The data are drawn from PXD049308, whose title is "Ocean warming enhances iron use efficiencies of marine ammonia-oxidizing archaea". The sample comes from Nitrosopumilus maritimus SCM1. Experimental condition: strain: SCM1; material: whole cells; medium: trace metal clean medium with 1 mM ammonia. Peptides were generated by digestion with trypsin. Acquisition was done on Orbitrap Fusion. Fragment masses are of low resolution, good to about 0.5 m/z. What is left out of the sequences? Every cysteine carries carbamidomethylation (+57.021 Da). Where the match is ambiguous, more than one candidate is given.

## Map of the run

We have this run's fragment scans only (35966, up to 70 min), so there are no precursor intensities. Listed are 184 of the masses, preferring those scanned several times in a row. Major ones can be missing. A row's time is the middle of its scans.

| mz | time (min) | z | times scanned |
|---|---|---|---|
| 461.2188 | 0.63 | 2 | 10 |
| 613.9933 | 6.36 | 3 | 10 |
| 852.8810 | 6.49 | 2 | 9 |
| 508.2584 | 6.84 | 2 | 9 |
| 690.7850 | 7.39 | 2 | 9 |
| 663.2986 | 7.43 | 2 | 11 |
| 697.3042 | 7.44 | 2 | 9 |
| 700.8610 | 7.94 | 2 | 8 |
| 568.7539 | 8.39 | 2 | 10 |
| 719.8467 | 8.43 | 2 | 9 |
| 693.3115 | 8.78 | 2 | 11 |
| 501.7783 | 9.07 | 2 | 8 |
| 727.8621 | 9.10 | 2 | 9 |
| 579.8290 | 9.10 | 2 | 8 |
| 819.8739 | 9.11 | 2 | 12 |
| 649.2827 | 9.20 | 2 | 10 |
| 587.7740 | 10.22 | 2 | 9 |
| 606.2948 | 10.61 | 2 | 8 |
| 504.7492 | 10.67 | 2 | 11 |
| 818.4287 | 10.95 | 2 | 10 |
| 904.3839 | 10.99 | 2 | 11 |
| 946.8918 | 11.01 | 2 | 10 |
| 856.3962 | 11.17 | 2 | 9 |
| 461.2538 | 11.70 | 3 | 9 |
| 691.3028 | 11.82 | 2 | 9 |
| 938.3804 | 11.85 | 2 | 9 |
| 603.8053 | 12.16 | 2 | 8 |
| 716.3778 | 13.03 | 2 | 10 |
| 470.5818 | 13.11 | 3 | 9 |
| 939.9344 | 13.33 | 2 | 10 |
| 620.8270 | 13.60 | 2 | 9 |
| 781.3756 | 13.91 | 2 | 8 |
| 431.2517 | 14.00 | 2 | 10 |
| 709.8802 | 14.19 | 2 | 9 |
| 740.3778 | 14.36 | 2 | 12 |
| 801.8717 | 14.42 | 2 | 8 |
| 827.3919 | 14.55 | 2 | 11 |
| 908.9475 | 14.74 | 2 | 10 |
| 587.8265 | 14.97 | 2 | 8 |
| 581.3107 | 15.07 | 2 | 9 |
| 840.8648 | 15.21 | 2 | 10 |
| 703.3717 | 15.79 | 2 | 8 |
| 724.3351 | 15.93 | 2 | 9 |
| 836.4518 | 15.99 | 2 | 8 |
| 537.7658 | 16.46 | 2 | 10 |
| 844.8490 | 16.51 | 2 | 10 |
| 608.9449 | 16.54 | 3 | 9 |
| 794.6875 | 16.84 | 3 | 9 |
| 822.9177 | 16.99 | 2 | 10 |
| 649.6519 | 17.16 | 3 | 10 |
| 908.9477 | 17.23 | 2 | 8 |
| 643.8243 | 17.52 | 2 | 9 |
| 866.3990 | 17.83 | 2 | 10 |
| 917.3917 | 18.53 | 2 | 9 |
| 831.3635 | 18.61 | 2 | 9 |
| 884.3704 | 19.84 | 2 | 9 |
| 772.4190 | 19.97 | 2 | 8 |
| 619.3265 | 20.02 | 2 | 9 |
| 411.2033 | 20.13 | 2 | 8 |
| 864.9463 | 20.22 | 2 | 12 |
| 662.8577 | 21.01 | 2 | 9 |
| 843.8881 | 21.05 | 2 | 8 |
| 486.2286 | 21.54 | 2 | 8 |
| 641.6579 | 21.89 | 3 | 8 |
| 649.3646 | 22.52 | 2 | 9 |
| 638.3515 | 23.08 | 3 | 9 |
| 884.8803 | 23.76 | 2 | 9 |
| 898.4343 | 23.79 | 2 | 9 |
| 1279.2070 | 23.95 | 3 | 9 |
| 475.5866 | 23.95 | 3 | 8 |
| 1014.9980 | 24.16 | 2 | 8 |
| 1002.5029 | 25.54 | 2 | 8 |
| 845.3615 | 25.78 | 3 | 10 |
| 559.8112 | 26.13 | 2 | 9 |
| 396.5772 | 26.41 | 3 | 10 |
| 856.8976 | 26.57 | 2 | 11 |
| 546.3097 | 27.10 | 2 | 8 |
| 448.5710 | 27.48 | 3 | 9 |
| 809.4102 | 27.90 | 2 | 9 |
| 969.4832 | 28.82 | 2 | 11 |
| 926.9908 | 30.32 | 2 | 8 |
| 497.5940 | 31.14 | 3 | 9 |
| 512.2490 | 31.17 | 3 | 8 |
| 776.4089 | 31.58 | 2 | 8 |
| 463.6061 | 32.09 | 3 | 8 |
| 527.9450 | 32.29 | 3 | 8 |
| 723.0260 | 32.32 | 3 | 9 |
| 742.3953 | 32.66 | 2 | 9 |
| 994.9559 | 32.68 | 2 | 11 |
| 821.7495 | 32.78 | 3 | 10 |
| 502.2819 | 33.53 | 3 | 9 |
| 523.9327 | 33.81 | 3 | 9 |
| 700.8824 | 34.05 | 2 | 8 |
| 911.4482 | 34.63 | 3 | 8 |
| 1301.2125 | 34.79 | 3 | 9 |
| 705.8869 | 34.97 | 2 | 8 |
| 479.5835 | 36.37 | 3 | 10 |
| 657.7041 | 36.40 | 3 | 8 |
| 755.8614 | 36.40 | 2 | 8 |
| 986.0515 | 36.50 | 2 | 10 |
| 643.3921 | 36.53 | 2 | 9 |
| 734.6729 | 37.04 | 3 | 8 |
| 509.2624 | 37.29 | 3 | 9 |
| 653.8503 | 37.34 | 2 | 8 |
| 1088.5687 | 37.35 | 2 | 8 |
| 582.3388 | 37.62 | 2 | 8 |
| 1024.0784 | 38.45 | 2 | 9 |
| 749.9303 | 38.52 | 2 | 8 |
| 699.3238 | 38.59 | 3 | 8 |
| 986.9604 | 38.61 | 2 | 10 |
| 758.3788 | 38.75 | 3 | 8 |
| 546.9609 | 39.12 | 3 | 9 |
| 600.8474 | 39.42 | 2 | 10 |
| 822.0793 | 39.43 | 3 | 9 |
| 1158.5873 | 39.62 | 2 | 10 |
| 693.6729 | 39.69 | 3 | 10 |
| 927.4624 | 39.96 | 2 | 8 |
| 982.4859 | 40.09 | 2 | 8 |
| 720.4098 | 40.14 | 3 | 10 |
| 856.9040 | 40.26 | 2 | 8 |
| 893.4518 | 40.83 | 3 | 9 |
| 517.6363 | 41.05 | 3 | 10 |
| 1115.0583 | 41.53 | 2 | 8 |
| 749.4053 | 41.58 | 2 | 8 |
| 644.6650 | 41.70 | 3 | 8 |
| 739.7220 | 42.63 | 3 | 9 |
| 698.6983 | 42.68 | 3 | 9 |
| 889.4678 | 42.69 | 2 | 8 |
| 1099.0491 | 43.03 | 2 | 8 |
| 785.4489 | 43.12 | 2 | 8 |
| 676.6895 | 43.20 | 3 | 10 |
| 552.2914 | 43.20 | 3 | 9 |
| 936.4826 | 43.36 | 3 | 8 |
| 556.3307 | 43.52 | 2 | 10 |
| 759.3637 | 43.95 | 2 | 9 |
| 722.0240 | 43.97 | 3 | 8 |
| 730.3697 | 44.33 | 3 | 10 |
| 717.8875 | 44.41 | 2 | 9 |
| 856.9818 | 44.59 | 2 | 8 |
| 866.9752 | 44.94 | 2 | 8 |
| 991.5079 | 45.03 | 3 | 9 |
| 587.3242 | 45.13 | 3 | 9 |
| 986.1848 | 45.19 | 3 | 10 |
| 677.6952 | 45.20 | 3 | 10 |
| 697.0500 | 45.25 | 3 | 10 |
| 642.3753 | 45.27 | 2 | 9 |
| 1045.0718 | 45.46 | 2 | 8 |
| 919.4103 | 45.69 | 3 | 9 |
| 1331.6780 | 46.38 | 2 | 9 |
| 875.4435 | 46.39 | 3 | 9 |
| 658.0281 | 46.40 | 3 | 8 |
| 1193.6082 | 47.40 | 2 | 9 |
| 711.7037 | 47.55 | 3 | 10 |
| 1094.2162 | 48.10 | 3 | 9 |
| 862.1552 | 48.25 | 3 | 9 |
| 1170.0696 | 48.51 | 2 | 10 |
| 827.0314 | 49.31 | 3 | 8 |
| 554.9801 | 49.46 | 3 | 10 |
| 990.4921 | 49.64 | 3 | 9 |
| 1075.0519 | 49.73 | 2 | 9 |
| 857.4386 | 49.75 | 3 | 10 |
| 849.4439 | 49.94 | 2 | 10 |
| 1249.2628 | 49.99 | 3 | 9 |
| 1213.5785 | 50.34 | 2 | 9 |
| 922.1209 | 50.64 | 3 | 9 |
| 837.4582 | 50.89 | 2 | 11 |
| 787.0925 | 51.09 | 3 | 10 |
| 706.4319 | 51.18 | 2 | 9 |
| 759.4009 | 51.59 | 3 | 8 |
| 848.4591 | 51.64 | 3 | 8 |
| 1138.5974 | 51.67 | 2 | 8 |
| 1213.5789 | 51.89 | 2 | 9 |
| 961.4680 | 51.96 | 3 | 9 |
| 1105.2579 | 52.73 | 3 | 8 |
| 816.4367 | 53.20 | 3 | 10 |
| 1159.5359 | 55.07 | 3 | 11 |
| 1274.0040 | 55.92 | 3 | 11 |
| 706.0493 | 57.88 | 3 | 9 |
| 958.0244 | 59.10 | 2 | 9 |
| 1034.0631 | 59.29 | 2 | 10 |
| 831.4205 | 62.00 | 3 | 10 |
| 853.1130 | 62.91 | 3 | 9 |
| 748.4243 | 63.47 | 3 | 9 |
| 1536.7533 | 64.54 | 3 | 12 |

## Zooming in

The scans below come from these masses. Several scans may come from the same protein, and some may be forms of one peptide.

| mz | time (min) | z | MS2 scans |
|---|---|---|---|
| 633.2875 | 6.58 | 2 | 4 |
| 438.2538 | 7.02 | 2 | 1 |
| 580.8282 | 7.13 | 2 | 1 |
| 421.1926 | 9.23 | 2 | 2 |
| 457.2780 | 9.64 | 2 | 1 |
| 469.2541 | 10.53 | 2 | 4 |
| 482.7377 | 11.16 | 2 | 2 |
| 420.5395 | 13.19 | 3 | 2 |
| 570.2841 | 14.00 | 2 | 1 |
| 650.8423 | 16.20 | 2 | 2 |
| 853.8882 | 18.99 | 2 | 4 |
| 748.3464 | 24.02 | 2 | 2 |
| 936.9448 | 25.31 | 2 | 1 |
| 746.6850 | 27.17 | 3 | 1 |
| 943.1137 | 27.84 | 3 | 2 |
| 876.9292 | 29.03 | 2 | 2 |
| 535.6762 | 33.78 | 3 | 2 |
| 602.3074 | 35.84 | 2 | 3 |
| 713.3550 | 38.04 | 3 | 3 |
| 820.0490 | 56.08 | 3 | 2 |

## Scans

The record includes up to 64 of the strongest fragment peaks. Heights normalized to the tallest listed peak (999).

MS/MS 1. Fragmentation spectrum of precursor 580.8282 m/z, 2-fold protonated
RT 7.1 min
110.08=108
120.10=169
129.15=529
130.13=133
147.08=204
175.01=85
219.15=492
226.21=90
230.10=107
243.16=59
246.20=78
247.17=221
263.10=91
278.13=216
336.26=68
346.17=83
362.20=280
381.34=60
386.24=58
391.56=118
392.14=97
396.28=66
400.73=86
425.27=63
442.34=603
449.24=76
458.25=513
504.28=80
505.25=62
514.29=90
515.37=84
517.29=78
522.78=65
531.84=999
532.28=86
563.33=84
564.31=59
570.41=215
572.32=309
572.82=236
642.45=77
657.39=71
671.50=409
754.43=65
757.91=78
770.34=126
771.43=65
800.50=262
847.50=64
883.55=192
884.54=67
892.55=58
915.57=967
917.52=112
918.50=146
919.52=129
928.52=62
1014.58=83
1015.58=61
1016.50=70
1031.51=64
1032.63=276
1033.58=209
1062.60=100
Proposed peptide: KNANTQIIMK
Confidence: near certain
Other candidates: none in contention
Annotated peaks:
y1-H2O	129.15
y1	147.08
b2-NH3	226.21
b2	243.16
y2	278.13
b8++	442.34
y4	504.28
b6	657.39
b7	770.34
b7 13C	771.43
y7	847.50
b8	883.55
b8 13C	884.54
y8	918.50
b9	1014.58
y9	1032.63
y9 13C	1033.58

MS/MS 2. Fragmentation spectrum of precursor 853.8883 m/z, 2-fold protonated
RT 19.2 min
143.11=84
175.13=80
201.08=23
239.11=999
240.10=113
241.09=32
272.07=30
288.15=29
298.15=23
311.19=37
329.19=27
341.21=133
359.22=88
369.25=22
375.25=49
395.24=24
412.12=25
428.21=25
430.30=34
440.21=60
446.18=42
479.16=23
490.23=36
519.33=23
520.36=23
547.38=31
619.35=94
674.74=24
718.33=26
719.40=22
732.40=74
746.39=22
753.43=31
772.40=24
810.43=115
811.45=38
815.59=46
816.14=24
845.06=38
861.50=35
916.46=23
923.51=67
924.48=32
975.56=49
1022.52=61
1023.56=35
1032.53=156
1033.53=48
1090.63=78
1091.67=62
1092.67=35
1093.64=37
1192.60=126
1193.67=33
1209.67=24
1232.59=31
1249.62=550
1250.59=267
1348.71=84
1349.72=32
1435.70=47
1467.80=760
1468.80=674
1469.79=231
Proposed peptide: AAESVGCGNEIEDSIR
Confidence: near certain
Other candidates: none in contention
Annotated peaks:
b2	143.11
y1	175.13
b3	272.07
y2	288.15
b4-H2O	341.21
b4	359.22
y3	375.25
a5	430.30
b5-H2O	440.21
y4	490.23
y5	619.35
precursor-H2O++	845.06
y7	861.50
y9	1032.53
y9 13C	1033.53
y10	1192.60
y10 13C	1193.67
y11-NH3	1232.59
y11	1249.62
y11 13C	1250.59
y12	1348.71
y12 13C	1349.72
y13	1435.70

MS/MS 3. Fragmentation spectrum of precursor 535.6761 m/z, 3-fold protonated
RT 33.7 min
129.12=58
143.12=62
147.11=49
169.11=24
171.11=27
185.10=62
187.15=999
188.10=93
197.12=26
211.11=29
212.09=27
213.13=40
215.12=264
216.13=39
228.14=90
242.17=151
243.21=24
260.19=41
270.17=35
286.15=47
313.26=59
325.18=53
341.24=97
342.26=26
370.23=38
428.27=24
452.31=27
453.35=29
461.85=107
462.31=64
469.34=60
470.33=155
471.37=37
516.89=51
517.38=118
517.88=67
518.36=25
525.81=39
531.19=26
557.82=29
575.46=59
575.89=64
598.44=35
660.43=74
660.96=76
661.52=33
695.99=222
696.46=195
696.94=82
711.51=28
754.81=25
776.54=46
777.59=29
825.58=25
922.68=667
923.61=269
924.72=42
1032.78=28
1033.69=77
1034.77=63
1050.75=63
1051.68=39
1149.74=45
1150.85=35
Proposed peptide: TLAGIVQPNLKPLLK
Confidence: near certain
Other candidates: none in contention
Annotated peaks:
y1-H2O	129.12
y1	147.11
a2	187.15
b2-H2O	197.12
b2	215.12
y2-H2O	242.17
y2	260.19
b3	286.15
b4-H2O	325.18
y4-H2O	452.31
y8++	461.85
y4	470.33
y4 13C	471.37
y10++	575.46
y5	598.44
y12++	660.43
y13++	695.99
y6	711.51
y7	825.58
y8	922.68
y8 13C	923.61
y9	1050.75
y9 13C	1051.68
y10	1149.74
y10 13C	1150.85

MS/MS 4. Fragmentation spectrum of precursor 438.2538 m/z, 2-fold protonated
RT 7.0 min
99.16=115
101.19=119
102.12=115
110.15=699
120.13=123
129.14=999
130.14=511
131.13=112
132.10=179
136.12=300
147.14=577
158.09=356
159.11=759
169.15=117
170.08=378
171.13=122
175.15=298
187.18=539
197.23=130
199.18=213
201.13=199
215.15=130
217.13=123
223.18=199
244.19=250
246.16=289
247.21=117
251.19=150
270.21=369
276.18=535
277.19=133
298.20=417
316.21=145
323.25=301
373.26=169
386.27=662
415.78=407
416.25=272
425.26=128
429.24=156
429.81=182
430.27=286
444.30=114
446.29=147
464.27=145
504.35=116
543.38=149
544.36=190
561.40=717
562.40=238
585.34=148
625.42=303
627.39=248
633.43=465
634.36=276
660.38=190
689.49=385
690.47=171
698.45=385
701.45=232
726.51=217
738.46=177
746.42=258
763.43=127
Proposed peptide: WKDTVVK
Confidence: near certain
Other candidates: none in contention
Annotated peaks:
y1-H2O	129.14
y1	147.14
y2	246.16
b2-NH3	298.20
b3	430.27
y4	446.29
y5-H2O	543.38
y5-NH3	544.36
y5	561.40
y5 13C	562.40
y6	689.49
y6 13C	690.47

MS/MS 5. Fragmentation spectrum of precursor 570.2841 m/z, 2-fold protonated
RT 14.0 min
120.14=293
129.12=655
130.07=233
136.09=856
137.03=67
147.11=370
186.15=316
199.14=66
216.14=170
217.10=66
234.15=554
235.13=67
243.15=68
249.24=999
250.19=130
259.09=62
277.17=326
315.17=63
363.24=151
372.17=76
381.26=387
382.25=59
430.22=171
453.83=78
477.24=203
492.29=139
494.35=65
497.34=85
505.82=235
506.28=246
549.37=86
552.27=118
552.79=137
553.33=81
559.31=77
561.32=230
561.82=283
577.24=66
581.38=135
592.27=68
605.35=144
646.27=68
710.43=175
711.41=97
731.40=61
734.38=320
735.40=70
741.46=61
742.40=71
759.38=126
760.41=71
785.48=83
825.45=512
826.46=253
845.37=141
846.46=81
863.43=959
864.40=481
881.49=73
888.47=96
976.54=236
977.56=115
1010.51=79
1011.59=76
Proposed peptide: (+42.01)-SGKDESIFSK
Confidence: near certain
Other candidates: none in contention
Annotated peaks:
Imm-F	120.14
y1-H2O	129.12
y1	147.11
y2-H2O	216.14
y2	234.15
b3	315.17
y3-H2O	363.24
y3	381.26
y3 13C	382.25
b4	430.22
b8++	453.83
y4-NH3 or y8++	477.24
y4	494.35
y9++	505.82
b5	559.31
precursor-H2O++	561.32
y5	581.38
b6	646.27
y6	710.43
y6 13C	711.41
a7	731.40
b7-H2O	741.46
b7-NH3	742.40
b7	759.38
b7 13C	760.41
y7	825.45
y7 13C	826.46
b8-H2O	888.47
b9-NH3	976.54
b9-NH3 13C	977.56
y9	1010.51

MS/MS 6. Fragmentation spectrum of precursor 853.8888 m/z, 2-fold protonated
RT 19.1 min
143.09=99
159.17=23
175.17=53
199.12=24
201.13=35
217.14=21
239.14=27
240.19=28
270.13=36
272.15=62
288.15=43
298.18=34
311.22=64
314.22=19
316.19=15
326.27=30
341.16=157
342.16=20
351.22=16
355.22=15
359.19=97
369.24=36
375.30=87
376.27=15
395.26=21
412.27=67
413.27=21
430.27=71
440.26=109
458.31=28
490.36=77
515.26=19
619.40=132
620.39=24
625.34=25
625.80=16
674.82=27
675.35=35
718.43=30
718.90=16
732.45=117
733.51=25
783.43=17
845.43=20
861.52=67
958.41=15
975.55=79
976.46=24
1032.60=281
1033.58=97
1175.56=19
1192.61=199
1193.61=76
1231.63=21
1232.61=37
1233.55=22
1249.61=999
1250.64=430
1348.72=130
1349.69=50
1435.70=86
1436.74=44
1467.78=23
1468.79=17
Same precursor as scan 2 and at about the same time. Recurring here: that scan's y4, y5, y7, y9, y10, y11, y12 and y13.
Proposed peptide: AAESVGCGNEIEDSIR
Confidence: near certain
Other candidates: none in contention
Annotated peaks:
b2	143.09
y1	175.17
b3	272.15
y2	288.15
b4-H2O	341.16
b4	359.19
y3	375.30
y3 13C	376.27
a5	430.27
b5-H2O	440.26
b5	458.31
y4	490.36
y5	619.40
y5 13C	620.39
y11++	625.34
y12++	674.82
b7	675.35
y13++	718.43
y6	732.45
y6 13C	733.51
y7	861.52
b10-NH3	958.41
y9	1032.60
y9 13C	1033.58
y10-NH3	1175.56
y10	1192.61
y10 13C	1193.61
y11-H2O	1231.63
y11-NH3	1232.61
y11-NH3 13C	1233.55
y11	1249.61
y11 13C	1250.64
y12	1348.72
y12 13C	1349.69
y13	1435.70
y13 13C	1436.74

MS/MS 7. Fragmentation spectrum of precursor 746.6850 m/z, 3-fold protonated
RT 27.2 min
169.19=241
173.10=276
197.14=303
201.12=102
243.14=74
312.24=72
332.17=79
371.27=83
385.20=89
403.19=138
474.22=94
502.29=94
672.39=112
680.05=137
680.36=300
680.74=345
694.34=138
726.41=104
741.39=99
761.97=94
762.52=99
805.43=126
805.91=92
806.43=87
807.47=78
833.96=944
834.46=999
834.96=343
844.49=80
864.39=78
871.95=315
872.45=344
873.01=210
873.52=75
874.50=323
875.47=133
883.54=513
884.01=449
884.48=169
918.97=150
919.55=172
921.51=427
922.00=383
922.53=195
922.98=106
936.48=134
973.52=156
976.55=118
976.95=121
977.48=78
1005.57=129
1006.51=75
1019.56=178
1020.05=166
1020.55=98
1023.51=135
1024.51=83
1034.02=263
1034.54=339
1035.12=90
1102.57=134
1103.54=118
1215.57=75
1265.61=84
Proposed peptide: HPDTNELESIEVSDGLMHSK
Confidence: very likely
Other candidates: none in contention
Annotated peaks:
b3-H2O	332.17
y3	371.27
y4	502.29
y6	672.39
b6	694.34
b13++	726.41
y8	874.50
y8 13C	875.47
b8	936.48
y9	973.52
b9-H2O	1005.57
b9	1023.51
b9 13C	1024.51
y10	1102.57
y10 13C	1103.54
y11	1215.57
b11	1265.61

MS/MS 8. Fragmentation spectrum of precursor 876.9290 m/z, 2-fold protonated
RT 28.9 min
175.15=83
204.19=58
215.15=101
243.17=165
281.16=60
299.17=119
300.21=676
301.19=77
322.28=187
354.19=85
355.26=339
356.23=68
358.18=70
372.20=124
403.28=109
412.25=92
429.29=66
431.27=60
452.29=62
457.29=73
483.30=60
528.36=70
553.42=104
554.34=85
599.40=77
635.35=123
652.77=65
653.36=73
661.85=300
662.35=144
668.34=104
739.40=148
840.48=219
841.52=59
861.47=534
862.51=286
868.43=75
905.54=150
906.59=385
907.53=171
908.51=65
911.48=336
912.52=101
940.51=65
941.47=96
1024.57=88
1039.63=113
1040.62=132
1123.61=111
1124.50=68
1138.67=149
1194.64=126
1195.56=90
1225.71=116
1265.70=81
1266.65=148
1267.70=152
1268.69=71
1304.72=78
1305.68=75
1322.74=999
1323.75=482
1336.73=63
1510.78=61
Proposed peptide: LEGMPSNLATADTFTGK
Confidence: near certain
Other candidates: none in contention
Annotated peaks:
y2	204.19
a2	215.15
b2	243.17
b3	300.21
a4	403.28
b4	431.27
y4	452.29
b5	528.36
y5	553.42
y13++	661.85
y6	668.34
y7	739.40
y8	840.48
y8 13C	841.52
y9	911.48
y9 13C	912.52
y10	1024.57
y11	1138.67
y12	1225.71
y13-H2O	1304.72
y13	1322.74
y13 13C	1323.75
y15	1510.78

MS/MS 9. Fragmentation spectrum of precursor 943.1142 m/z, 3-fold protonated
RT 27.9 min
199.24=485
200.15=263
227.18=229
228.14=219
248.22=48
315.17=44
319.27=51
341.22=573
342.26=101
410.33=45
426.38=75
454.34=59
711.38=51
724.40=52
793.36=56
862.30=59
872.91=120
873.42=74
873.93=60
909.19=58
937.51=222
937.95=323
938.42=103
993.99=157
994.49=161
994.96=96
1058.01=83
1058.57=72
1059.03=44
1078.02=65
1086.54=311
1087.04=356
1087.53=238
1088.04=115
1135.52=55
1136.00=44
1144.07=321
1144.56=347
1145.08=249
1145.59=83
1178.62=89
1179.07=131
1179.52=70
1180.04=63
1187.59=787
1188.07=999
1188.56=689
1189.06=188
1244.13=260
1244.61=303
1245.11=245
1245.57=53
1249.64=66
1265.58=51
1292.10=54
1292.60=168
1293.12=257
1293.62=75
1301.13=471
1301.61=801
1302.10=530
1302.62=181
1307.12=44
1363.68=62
Proposed peptide: LINLSDGQIECYRGPEEEYNQATK
Confidence: near certain
Other candidates: none in contention
Annotated peaks:
a2	199.24
b2	227.18
y2	248.22
y3	319.27
b3	341.22
a4	426.38
b4	454.34
y12++	711.38
y6	724.40
y14++	872.91
y16++	993.99
y17++	1058.01
y18++	1086.54
y19++	1144.07
y20-H2O++	1178.62
y20++	1187.59
y21++	1244.13
y11	1265.58
y22-H2O++	1292.10
y22++	1301.13

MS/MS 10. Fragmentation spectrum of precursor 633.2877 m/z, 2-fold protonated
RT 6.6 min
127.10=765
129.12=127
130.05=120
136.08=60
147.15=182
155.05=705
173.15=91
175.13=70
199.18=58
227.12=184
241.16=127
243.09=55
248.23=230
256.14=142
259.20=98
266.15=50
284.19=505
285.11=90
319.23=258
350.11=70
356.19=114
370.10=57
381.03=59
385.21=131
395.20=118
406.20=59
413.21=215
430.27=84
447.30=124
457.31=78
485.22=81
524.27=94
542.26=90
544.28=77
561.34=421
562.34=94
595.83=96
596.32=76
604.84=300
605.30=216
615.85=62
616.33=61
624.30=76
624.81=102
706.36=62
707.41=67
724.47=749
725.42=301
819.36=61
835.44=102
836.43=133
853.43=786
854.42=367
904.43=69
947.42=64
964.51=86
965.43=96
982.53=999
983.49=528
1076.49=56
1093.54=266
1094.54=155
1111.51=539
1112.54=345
Relative to scan 9, the neutral mass is about 1561.76 Da lighter. Recurring here: that scan's y2, y3 and y6.
Proposed peptide: GPEEEYNQATK
Confidence: near certain
Other candidates: none in contention
Annotated peaks:
a2	127.10
y1-H2O	129.12
Imm-Y	136.08
y1	147.15
b2	155.05
y2	248.23
a3	256.14
b3-H2O	266.15
b3	284.19
y3	319.23
a4	385.21
b4-H2O	395.20
b4	413.21
y4-NH3	430.27
y4	447.30
b5-H2O	524.27
b5	542.26
y5-NH3	544.28
y5	561.34
y5 13C	562.34
y10-H2O++	595.83
y10++	604.84
precursor-H2O++	624.30
y6-H2O	706.36
y6-NH3	707.41
y6	724.47
y6 13C	725.42
b7	819.36
y7-H2O	835.44
y7-NH3	836.43
y7	853.43
y7 13C	854.42
b8	947.42
y8-H2O	964.51
y8-NH3	965.43
y8	982.53
y8 13C	983.49
y9-H2O	1093.54
y9	1111.51
y9 13C	1112.54

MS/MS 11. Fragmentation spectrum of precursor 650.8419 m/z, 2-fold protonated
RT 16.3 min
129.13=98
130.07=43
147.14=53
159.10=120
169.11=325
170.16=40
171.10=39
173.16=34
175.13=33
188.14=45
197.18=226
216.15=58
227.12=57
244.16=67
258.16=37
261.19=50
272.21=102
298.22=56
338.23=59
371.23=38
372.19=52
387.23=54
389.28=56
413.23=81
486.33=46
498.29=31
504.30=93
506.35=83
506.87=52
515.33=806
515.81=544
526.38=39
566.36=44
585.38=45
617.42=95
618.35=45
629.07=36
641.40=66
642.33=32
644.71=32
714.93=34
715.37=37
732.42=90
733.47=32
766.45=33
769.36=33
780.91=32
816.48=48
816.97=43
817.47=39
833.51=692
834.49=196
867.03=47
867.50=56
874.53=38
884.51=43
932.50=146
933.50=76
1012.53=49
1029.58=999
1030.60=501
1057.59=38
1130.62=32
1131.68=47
Proposed peptide: TGIPVTDIDQNK
Confidence: near certain
Other candidates: none in contention
Annotated peaks:
y1-H2O	129.13
y1	147.14
b2	159.10
y2	261.19
b3	272.21
y3-H2O	371.23
y3-NH3	372.19
y3	389.28
y4-H2O	486.33
y4	504.30
y9-H2O++	506.35
y9++	515.33
y5	617.42
y5 13C	618.35
y6-NH3	715.37
y6	732.42
y6 13C	733.47
y7-NH3	816.48
y7	833.51
y7 13C	834.49
a9	884.51
y8	932.50
y8 13C	933.50
y9	1029.58
y9 13C	1030.60

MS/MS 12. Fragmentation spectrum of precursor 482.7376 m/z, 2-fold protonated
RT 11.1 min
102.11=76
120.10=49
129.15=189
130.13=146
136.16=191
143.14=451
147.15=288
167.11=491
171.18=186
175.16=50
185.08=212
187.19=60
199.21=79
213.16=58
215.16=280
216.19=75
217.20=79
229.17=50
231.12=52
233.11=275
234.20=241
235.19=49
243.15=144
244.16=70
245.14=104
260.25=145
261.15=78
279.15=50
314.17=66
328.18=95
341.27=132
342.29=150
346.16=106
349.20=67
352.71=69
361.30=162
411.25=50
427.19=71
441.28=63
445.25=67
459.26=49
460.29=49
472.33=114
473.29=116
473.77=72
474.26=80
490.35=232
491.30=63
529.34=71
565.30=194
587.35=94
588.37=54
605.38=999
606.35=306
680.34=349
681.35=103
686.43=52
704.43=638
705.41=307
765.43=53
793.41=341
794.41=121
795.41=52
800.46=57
Proposed peptide: EMVDETLK
Confidence: near certain
Other candidates: none in contention
Annotated peaks:
a1	102.11
y1-H2O	129.15
y1	147.15
a2	233.11
b2-H2O	243.15
y2	260.25
b2	261.15
b3-H2O	342.29
y6++	352.71
y3	361.30
y4-H2O	472.33
y4-NH3	473.29
precursor-H2O++	473.77
y4	490.35
y4 13C	491.30
y5-H2O	587.35
y5	605.38
y5 13C	606.35
y6-H2O	686.43
y6	704.43
b7-H2O	800.46

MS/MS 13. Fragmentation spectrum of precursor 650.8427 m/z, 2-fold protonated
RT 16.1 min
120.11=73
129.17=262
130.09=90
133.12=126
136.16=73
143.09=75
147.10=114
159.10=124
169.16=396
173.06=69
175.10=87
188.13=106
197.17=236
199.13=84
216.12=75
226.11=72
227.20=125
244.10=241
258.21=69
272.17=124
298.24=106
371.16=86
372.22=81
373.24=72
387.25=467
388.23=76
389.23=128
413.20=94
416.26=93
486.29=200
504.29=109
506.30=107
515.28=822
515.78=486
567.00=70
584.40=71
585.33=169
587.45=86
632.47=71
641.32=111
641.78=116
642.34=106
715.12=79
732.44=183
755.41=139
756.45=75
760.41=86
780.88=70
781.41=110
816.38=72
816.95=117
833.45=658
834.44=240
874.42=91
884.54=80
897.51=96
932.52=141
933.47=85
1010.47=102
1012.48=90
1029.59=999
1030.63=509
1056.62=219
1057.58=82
Same precursor as scan 11 and at about the same time. Recurring here: scan 11's y1, y3, y4, y6, y7, y8, y9 and y9++.
Proposed peptide: TGIPVTDIDQNK
Confidence: near certain
Other candidates: none in contention
Annotated peaks:
y1-H2O	129.17
y1	147.10
b2	159.10
b3	272.17
y3-H2O	371.16
y3	389.23
y4-H2O	486.29
y4	504.29
y9++	515.28
precursor-H2O++	641.78
y6	732.44
y7-NH3	816.38
y7	833.45
y7 13C	834.44
a9	884.54
y8	932.52
y8 13C	933.47
y9	1029.59
y9 13C	1030.63

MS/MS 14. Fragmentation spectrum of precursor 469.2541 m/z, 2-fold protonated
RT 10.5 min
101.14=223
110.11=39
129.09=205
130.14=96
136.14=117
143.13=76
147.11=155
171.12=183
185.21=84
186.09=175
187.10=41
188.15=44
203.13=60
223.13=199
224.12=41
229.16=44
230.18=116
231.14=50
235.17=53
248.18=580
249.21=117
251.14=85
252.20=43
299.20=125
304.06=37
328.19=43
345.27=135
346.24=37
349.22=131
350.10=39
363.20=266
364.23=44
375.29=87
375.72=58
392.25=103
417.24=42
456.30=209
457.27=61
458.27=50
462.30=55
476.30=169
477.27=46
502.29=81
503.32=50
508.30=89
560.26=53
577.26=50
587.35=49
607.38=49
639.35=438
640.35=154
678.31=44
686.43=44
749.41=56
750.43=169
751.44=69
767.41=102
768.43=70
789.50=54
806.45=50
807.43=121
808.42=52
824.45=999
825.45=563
Proposed peptide: IGQYLDTK
Confidence: near certain
Other candidates: none in contention
Annotated peaks:
y1-H2O	129.09
Imm-Y	136.14
a2	143.13
y1	147.11
b2	171.12
y2-H2O	230.18
y2	248.18
b3	299.20
y3-H2O	345.27
y3	363.20
y3 13C	364.23
b4	462.30
y4	476.30
y4 13C	477.27
y5	639.35
y5 13C	640.35
y6-H2O	749.41
y6-NH3	750.43
y6-NH3 13C	751.44
y6	767.41
y7-H2O	806.45
y7-NH3	807.43
y7-NH3 13C	808.42
y7	824.45
y7 13C	825.45

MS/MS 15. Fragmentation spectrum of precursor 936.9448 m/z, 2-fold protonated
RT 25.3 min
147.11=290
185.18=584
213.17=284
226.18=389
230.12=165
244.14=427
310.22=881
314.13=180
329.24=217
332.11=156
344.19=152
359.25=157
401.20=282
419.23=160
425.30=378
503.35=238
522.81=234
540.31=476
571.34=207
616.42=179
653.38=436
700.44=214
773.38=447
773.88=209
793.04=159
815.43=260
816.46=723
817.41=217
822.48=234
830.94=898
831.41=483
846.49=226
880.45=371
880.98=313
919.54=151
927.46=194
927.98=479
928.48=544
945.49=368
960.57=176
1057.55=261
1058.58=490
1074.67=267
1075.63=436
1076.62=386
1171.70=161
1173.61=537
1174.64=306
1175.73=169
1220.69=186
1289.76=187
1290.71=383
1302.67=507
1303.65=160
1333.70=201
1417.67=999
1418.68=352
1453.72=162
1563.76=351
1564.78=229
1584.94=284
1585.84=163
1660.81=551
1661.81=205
Proposed peptide: IVDKDEDLEYLDDYK
Confidence: near certain
Other candidates: none in contention
Annotated peaks:
y1	147.11
a2	185.18
b2	213.17
y2	310.22
y3	425.30
y4	540.31
b5	571.34
y5	653.38
b6	700.44
y12++	773.38
b7	815.43
y6	816.46
y6 13C	817.41
y13++	830.94
y14++	880.45
y7-H2O	927.46
precursor-H2O++	927.98
y7	945.49
b9	1057.55
y8	1058.58
y9	1173.61
y9 13C	1174.64
b10	1220.69
y10	1302.67
y10 13C	1303.65
b11	1333.70
y11	1417.67
y11 13C	1418.68
b13	1563.76
b13 13C	1564.78
y13	1660.81
y13 13C	1661.81

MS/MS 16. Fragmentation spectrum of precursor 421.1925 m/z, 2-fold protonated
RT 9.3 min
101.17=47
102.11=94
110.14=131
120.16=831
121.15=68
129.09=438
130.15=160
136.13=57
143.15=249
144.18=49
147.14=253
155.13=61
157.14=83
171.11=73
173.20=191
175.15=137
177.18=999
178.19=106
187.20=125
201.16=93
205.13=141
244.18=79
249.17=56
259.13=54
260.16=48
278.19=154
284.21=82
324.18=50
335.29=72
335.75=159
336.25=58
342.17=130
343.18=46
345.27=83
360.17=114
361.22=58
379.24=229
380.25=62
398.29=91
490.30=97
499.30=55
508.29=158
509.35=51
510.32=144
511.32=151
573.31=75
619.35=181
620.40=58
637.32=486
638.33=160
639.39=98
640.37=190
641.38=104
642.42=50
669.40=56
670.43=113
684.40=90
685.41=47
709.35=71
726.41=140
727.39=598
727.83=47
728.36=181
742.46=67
Proposed peptide: GFEETMK
Confidence: near certain
Other candidates: none in contention
Annotated peaks:
Imm-F	120.16
y1-H2O	129.09
y1	147.14
a2	177.18
b2-H2O	187.20
b2	205.13
y2	278.19
y3	379.24
y3 13C	380.25
y4-H2O	490.30
y4	508.29
y4 13C	509.35
y5-H2O	619.35
y5-H2O 13C	620.40
y5	637.32
y5 13C	638.33

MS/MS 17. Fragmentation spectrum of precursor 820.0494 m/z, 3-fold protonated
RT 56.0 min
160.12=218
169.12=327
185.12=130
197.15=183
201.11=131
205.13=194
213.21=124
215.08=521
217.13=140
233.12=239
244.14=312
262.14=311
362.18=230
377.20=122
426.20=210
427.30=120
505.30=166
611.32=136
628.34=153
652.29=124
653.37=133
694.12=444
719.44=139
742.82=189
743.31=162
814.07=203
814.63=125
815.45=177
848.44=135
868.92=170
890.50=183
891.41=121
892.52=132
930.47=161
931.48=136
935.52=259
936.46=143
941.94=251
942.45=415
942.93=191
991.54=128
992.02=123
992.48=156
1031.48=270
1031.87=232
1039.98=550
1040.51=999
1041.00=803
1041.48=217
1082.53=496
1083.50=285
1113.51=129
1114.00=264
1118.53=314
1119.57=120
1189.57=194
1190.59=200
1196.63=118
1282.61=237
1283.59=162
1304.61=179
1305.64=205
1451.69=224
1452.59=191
Proposed peptide: MTFPVFNGLFDASTDYFKDDK
Confidence: near certain
Other candidates: none in contention
Annotated peaks:
a2	205.13
b2-H2O	215.08
b2	233.12
y2-H2O	244.14
y2	262.14
b3-H2O	362.18
y3	377.20
y4	505.30
y16+++	628.34
y5	652.29
y18+++	694.12
y19+++	742.82
y6	815.45
y7	930.47
y16++	941.94
y17++	991.54
y8	1031.48
y18++	1039.98
b18++	1041.00
y19++	1114.00
y9	1118.53
y9 13C	1119.57
y10	1189.57
y11	1304.61
y12	1451.69
y12 13C	1452.59

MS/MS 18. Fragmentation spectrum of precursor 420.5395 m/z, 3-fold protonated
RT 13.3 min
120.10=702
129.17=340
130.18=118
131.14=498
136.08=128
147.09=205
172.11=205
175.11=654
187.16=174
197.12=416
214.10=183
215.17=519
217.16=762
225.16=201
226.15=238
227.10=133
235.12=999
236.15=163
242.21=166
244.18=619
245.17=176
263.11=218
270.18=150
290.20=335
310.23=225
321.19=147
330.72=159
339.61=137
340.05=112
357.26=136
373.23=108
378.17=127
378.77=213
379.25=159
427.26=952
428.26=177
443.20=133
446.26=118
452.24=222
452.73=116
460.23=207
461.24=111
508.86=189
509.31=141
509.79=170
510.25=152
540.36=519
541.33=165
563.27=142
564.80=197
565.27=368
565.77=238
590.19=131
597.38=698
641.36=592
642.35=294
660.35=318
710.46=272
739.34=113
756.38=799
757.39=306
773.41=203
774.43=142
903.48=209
Proposed peptide: LQDFDTLHDR
Confidence: near certain
Other candidates: none in contention
Annotated peaks:
Imm-F	120.10
y1	175.11
y3++ or a2	214.10
b2-NH3	225.16
b2	242.21
y2	290.20
b5++	310.23
y5++	321.19
b3	357.26
y6++	378.77
y3	427.26
y3 13C	428.26
y7++	452.24
y4	540.36
y4 13C	541.33
y5	641.36
y5 13C	642.35
y6-NH3	739.34
y6	756.38
y6 13C	757.39
y7	903.48

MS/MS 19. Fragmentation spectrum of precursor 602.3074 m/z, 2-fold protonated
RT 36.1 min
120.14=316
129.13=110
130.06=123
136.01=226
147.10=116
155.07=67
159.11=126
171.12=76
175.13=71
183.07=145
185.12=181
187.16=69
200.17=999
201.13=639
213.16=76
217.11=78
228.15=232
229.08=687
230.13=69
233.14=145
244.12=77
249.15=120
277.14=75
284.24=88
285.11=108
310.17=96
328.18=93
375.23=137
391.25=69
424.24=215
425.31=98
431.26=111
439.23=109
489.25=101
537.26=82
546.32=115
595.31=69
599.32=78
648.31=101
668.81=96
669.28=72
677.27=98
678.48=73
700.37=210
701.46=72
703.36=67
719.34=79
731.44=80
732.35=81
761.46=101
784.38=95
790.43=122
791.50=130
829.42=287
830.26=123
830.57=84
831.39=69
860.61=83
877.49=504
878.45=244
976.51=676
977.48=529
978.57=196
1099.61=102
Proposed peptide: NLFEYINYK
Confidence: near certain
Other candidates: none in contention
Annotated peaks:
Imm-F	120.14
y1-H2O	129.13
y1-NH3	130.06
Imm-Y	136.01
y1	147.10
a2	200.17
b2	228.15
y2	310.17
b3	375.23
y3	424.24
y4	537.26
y5	700.37
y5 13C	701.46
y6	829.42
y6 13C	830.26
b7-NH3	877.49
b7-NH3 13C	878.45
y7	976.51
y7 13C	977.48

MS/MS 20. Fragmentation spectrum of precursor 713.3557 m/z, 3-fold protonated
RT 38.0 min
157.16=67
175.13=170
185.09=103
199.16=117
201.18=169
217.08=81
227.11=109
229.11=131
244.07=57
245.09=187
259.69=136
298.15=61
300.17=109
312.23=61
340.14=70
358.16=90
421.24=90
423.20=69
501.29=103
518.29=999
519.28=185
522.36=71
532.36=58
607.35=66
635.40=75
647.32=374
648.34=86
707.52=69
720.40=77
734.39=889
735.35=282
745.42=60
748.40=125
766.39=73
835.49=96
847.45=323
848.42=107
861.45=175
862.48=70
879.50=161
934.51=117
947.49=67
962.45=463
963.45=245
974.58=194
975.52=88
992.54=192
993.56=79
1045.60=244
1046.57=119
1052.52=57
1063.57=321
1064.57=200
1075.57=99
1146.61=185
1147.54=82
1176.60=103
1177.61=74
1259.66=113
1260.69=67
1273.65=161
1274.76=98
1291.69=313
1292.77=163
Proposed peptide: EDIVDGHIIAIDLSEPMDR
Confidence: near certain
Other candidates: none in contention
Annotated peaks:
y1-H2O	157.16
y1	175.13
a2	217.08
b2-H2O	227.11
b4++	229.11
b2	245.09
y4++	259.69
b3-H2O	340.14
b3	358.16
y3	421.24
y4-NH3	501.29
y4	518.29
y4 13C	519.28
b10++	532.36
y5	647.32
y5 13C	648.34
precursor-H2O+++	707.52
y6	734.39
y6 13C	735.35
b7-H2O	748.40
b7	766.39
y7	847.45
y7 13C	848.42
b8-H2O	861.45
b8-H2O 13C	862.48
b8	879.50
y17++	947.49
y8	962.45
y8 13C	963.45
b9-H2O	974.58
b9-H2O 13C	975.52
b9	992.54
b9 13C	993.56
b10-H2O	1045.60
b10-H2O 13C	1046.57
b10	1063.57
b10 13C	1064.57
y9	1075.57
y10	1146.61
y10 13C	1147.54
b11	1176.60
b11 13C	1177.61
y11	1259.66
y11 13C	1260.69
b12-H2O	1273.65
b12-H2O 13C	1274.76
b12	1291.69
b12 13C	1292.77

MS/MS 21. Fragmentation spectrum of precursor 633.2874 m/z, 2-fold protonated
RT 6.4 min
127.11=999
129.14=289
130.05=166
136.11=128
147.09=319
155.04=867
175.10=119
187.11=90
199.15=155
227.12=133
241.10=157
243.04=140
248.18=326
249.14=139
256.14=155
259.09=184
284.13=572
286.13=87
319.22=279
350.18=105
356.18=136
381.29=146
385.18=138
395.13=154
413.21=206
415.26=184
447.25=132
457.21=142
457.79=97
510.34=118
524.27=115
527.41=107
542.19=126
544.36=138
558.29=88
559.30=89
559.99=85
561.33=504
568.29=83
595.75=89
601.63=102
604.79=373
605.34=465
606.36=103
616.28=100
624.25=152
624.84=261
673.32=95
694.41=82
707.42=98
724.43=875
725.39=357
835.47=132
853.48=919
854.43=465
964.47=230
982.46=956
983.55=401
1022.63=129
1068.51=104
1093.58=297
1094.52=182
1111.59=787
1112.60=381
Same precursor as scan 10 and at about the same time. Shared peaks include that scan's y3, y4, y5, y6, y7, y8, y9 and y10++.
Proposed peptide: GPEEEYNQATK
Confidence: near certain
Other candidates: none in contention
Annotated peaks:
a2	127.11
y1-H2O	129.14
Imm-Y	136.11
y1	147.09
b2	155.04
y2	248.18
a3	256.14
b3	284.13
y3	319.22
a4	385.18
b4-H2O	395.13
b4	413.21
y4	447.25
b5-H2O	524.27
b5	542.19
y5	561.33
y10++	604.79
precursor-H2O++	624.25
y6	724.43
y6 13C	725.39
y7	853.48
y7 13C	854.43
y8-H2O	964.47
y8	982.46
y8 13C	983.55
y9	1111.59
y9 13C	1112.60

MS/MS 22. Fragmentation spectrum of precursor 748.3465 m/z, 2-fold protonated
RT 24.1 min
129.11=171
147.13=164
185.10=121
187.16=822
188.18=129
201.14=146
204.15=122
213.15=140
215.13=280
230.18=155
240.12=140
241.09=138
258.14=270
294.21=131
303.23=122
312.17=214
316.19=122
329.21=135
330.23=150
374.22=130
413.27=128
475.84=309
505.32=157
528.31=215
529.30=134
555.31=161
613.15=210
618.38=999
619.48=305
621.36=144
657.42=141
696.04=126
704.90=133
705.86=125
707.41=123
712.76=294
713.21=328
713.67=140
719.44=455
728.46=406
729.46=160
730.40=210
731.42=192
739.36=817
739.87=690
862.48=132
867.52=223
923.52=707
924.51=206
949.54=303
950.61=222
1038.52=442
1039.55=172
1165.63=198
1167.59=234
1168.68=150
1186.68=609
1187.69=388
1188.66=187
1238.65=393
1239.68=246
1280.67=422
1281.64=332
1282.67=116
Proposed peptide: QEAEDGFTPFAQR
Confidence: near certain
Other candidates: none in contention
Annotated peaks:
a2	230.18
b2-H2O	240.12
b2	258.14
y2	303.23
b3-NH3	312.17
b3	329.21
y3	374.22
b5-H2O	555.31
y5	618.38
y5 13C	619.48
y6	719.44
precursor-H2O++	739.36
y8	923.52
y8 13C	924.51
y9	1038.52
y9 13C	1039.55
y10	1167.59
y10 13C	1168.68
y11	1238.65
y11 13C	1239.68

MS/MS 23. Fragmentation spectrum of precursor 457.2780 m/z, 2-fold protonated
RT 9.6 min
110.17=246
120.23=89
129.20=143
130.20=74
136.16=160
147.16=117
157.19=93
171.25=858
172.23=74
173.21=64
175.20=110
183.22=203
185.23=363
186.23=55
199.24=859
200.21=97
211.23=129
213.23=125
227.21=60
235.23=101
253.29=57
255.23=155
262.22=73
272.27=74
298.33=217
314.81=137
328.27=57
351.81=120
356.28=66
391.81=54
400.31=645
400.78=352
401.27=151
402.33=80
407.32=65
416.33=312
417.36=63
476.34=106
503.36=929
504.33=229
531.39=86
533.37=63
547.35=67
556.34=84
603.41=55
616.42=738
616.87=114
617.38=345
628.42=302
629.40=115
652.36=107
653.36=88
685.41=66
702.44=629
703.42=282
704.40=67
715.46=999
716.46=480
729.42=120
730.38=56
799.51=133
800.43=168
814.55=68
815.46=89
Proposed peptide: VVVISGSPR
Confidence: near certain
Other candidates: none in contention
Annotated peaks:
y1-H2O	157.19
a2	171.25
y1	175.20
b2	199.24
y2-NH3	255.23
y2	272.27
b3	298.33
y4	416.33
y4 13C	417.36
y5	503.36
y5 13C	504.33
y6	616.42
y7	715.46
y7 13C	716.46
y8	814.55

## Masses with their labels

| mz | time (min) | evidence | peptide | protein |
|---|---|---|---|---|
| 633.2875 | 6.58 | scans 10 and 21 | GPEEEYNQATK | NADPH-dependent FMN reductase (A9A2V6) |
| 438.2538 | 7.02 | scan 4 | WKDTVVK | Roadblock/LAMTOR2 domain-containing protein (A9A1B3) |
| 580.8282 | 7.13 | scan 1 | KNANTQIIMK | NADPH-dependent FMN reductase (A9A2V6) |
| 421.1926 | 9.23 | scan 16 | GFEETMK | Uncharacterized protein (A9A337) |
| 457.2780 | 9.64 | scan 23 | VVVISGSPR | NADPH-dependent FMN reductase (A9A2V6) |
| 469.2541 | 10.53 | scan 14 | IGQYLDTK | Uncharacterized protein (A9A337) |
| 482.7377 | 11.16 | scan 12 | EMVDETLK | NADPH-dependent FMN reductase (A9A2V6) |
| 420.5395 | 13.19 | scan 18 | LQDFDTLHDR | Uncharacterized protein (A9A337) |
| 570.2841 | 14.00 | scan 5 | (+42.01)-SGKDESIFSK | Uncharacterized protein (A9A337) |
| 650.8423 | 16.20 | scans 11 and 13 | TGIPVTDIDQNK | PRC-barrel domain-containing protein (A9A184) |
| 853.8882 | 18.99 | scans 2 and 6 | AAESVGCGNEIEDSIR | Uncharacterized protein (A9A337) |
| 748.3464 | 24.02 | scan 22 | QEAEDGFTPFAQR | Uncharacterized protein (A9A337) |
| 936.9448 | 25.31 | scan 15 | IVDKDEDLEYLDDYK | Uncharacterized protein (A9A337) |
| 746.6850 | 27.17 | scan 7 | HPDTNELESIEVSDGLMHSK | PRC-barrel domain-containing protein (A9A184) |
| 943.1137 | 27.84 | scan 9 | LINLSDGQIECYRGPEEEYNQATK | NADPH-dependent FMN reductase (A9A2V6) |
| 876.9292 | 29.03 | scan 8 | LEGMPSNLATADTFTGK | PRC-barrel domain-containing protein (A9A184) |
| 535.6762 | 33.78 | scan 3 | TLAGIVQPNLKPLLK | Roadblock/LAMTOR2 domain-containing protein (A9A1B3) |
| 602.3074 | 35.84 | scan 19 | NLFEYINYK | NADPH-dependent FMN reductase (A9A2V6) |
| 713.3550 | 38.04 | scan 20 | EDIVDGHIIAIDLSEPMDR | Uncharacterized protein (A9A337) |
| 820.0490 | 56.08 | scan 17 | MTFPVFNGLFDASTDYFKDDK | Uncharacterized protein (A9A337) |

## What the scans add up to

- Scans 1, 9, 10, 12, 19, 21 and 23: 6 peptides of NADPH-dependent FMN reductase (Nmar_1737, A9A2V6). These scans cover residues 3-21, 36-59, 88-96 and 160-167 of its 174 residues.
- Scans 2, 5, 6, 14, 15, 16, 17, 18, 20 and 22: 9 peptides of Uncharacterized protein (Nmar_0269, A9A337). These scans cover residues 2-11, 42-54, 99-108, 120-140, 146-179, 213-220, 269-284 and 307-313 of its 373 residues.
- Scans 3 and 4: 2 peptides of Roadblock/LAMTOR2 domain-containing protein (Nmar_0852, A9A1B3). These scans cover residues 9-15 and 42-56 of its 128 residues.
- Scans 7, 8, 11 and 13: 3 peptides of PRC-barrel domain-containing protein (Nmar_0474, A9A184). These scans cover residues 5-21, 83-94 and 104-123 of its 150 residues.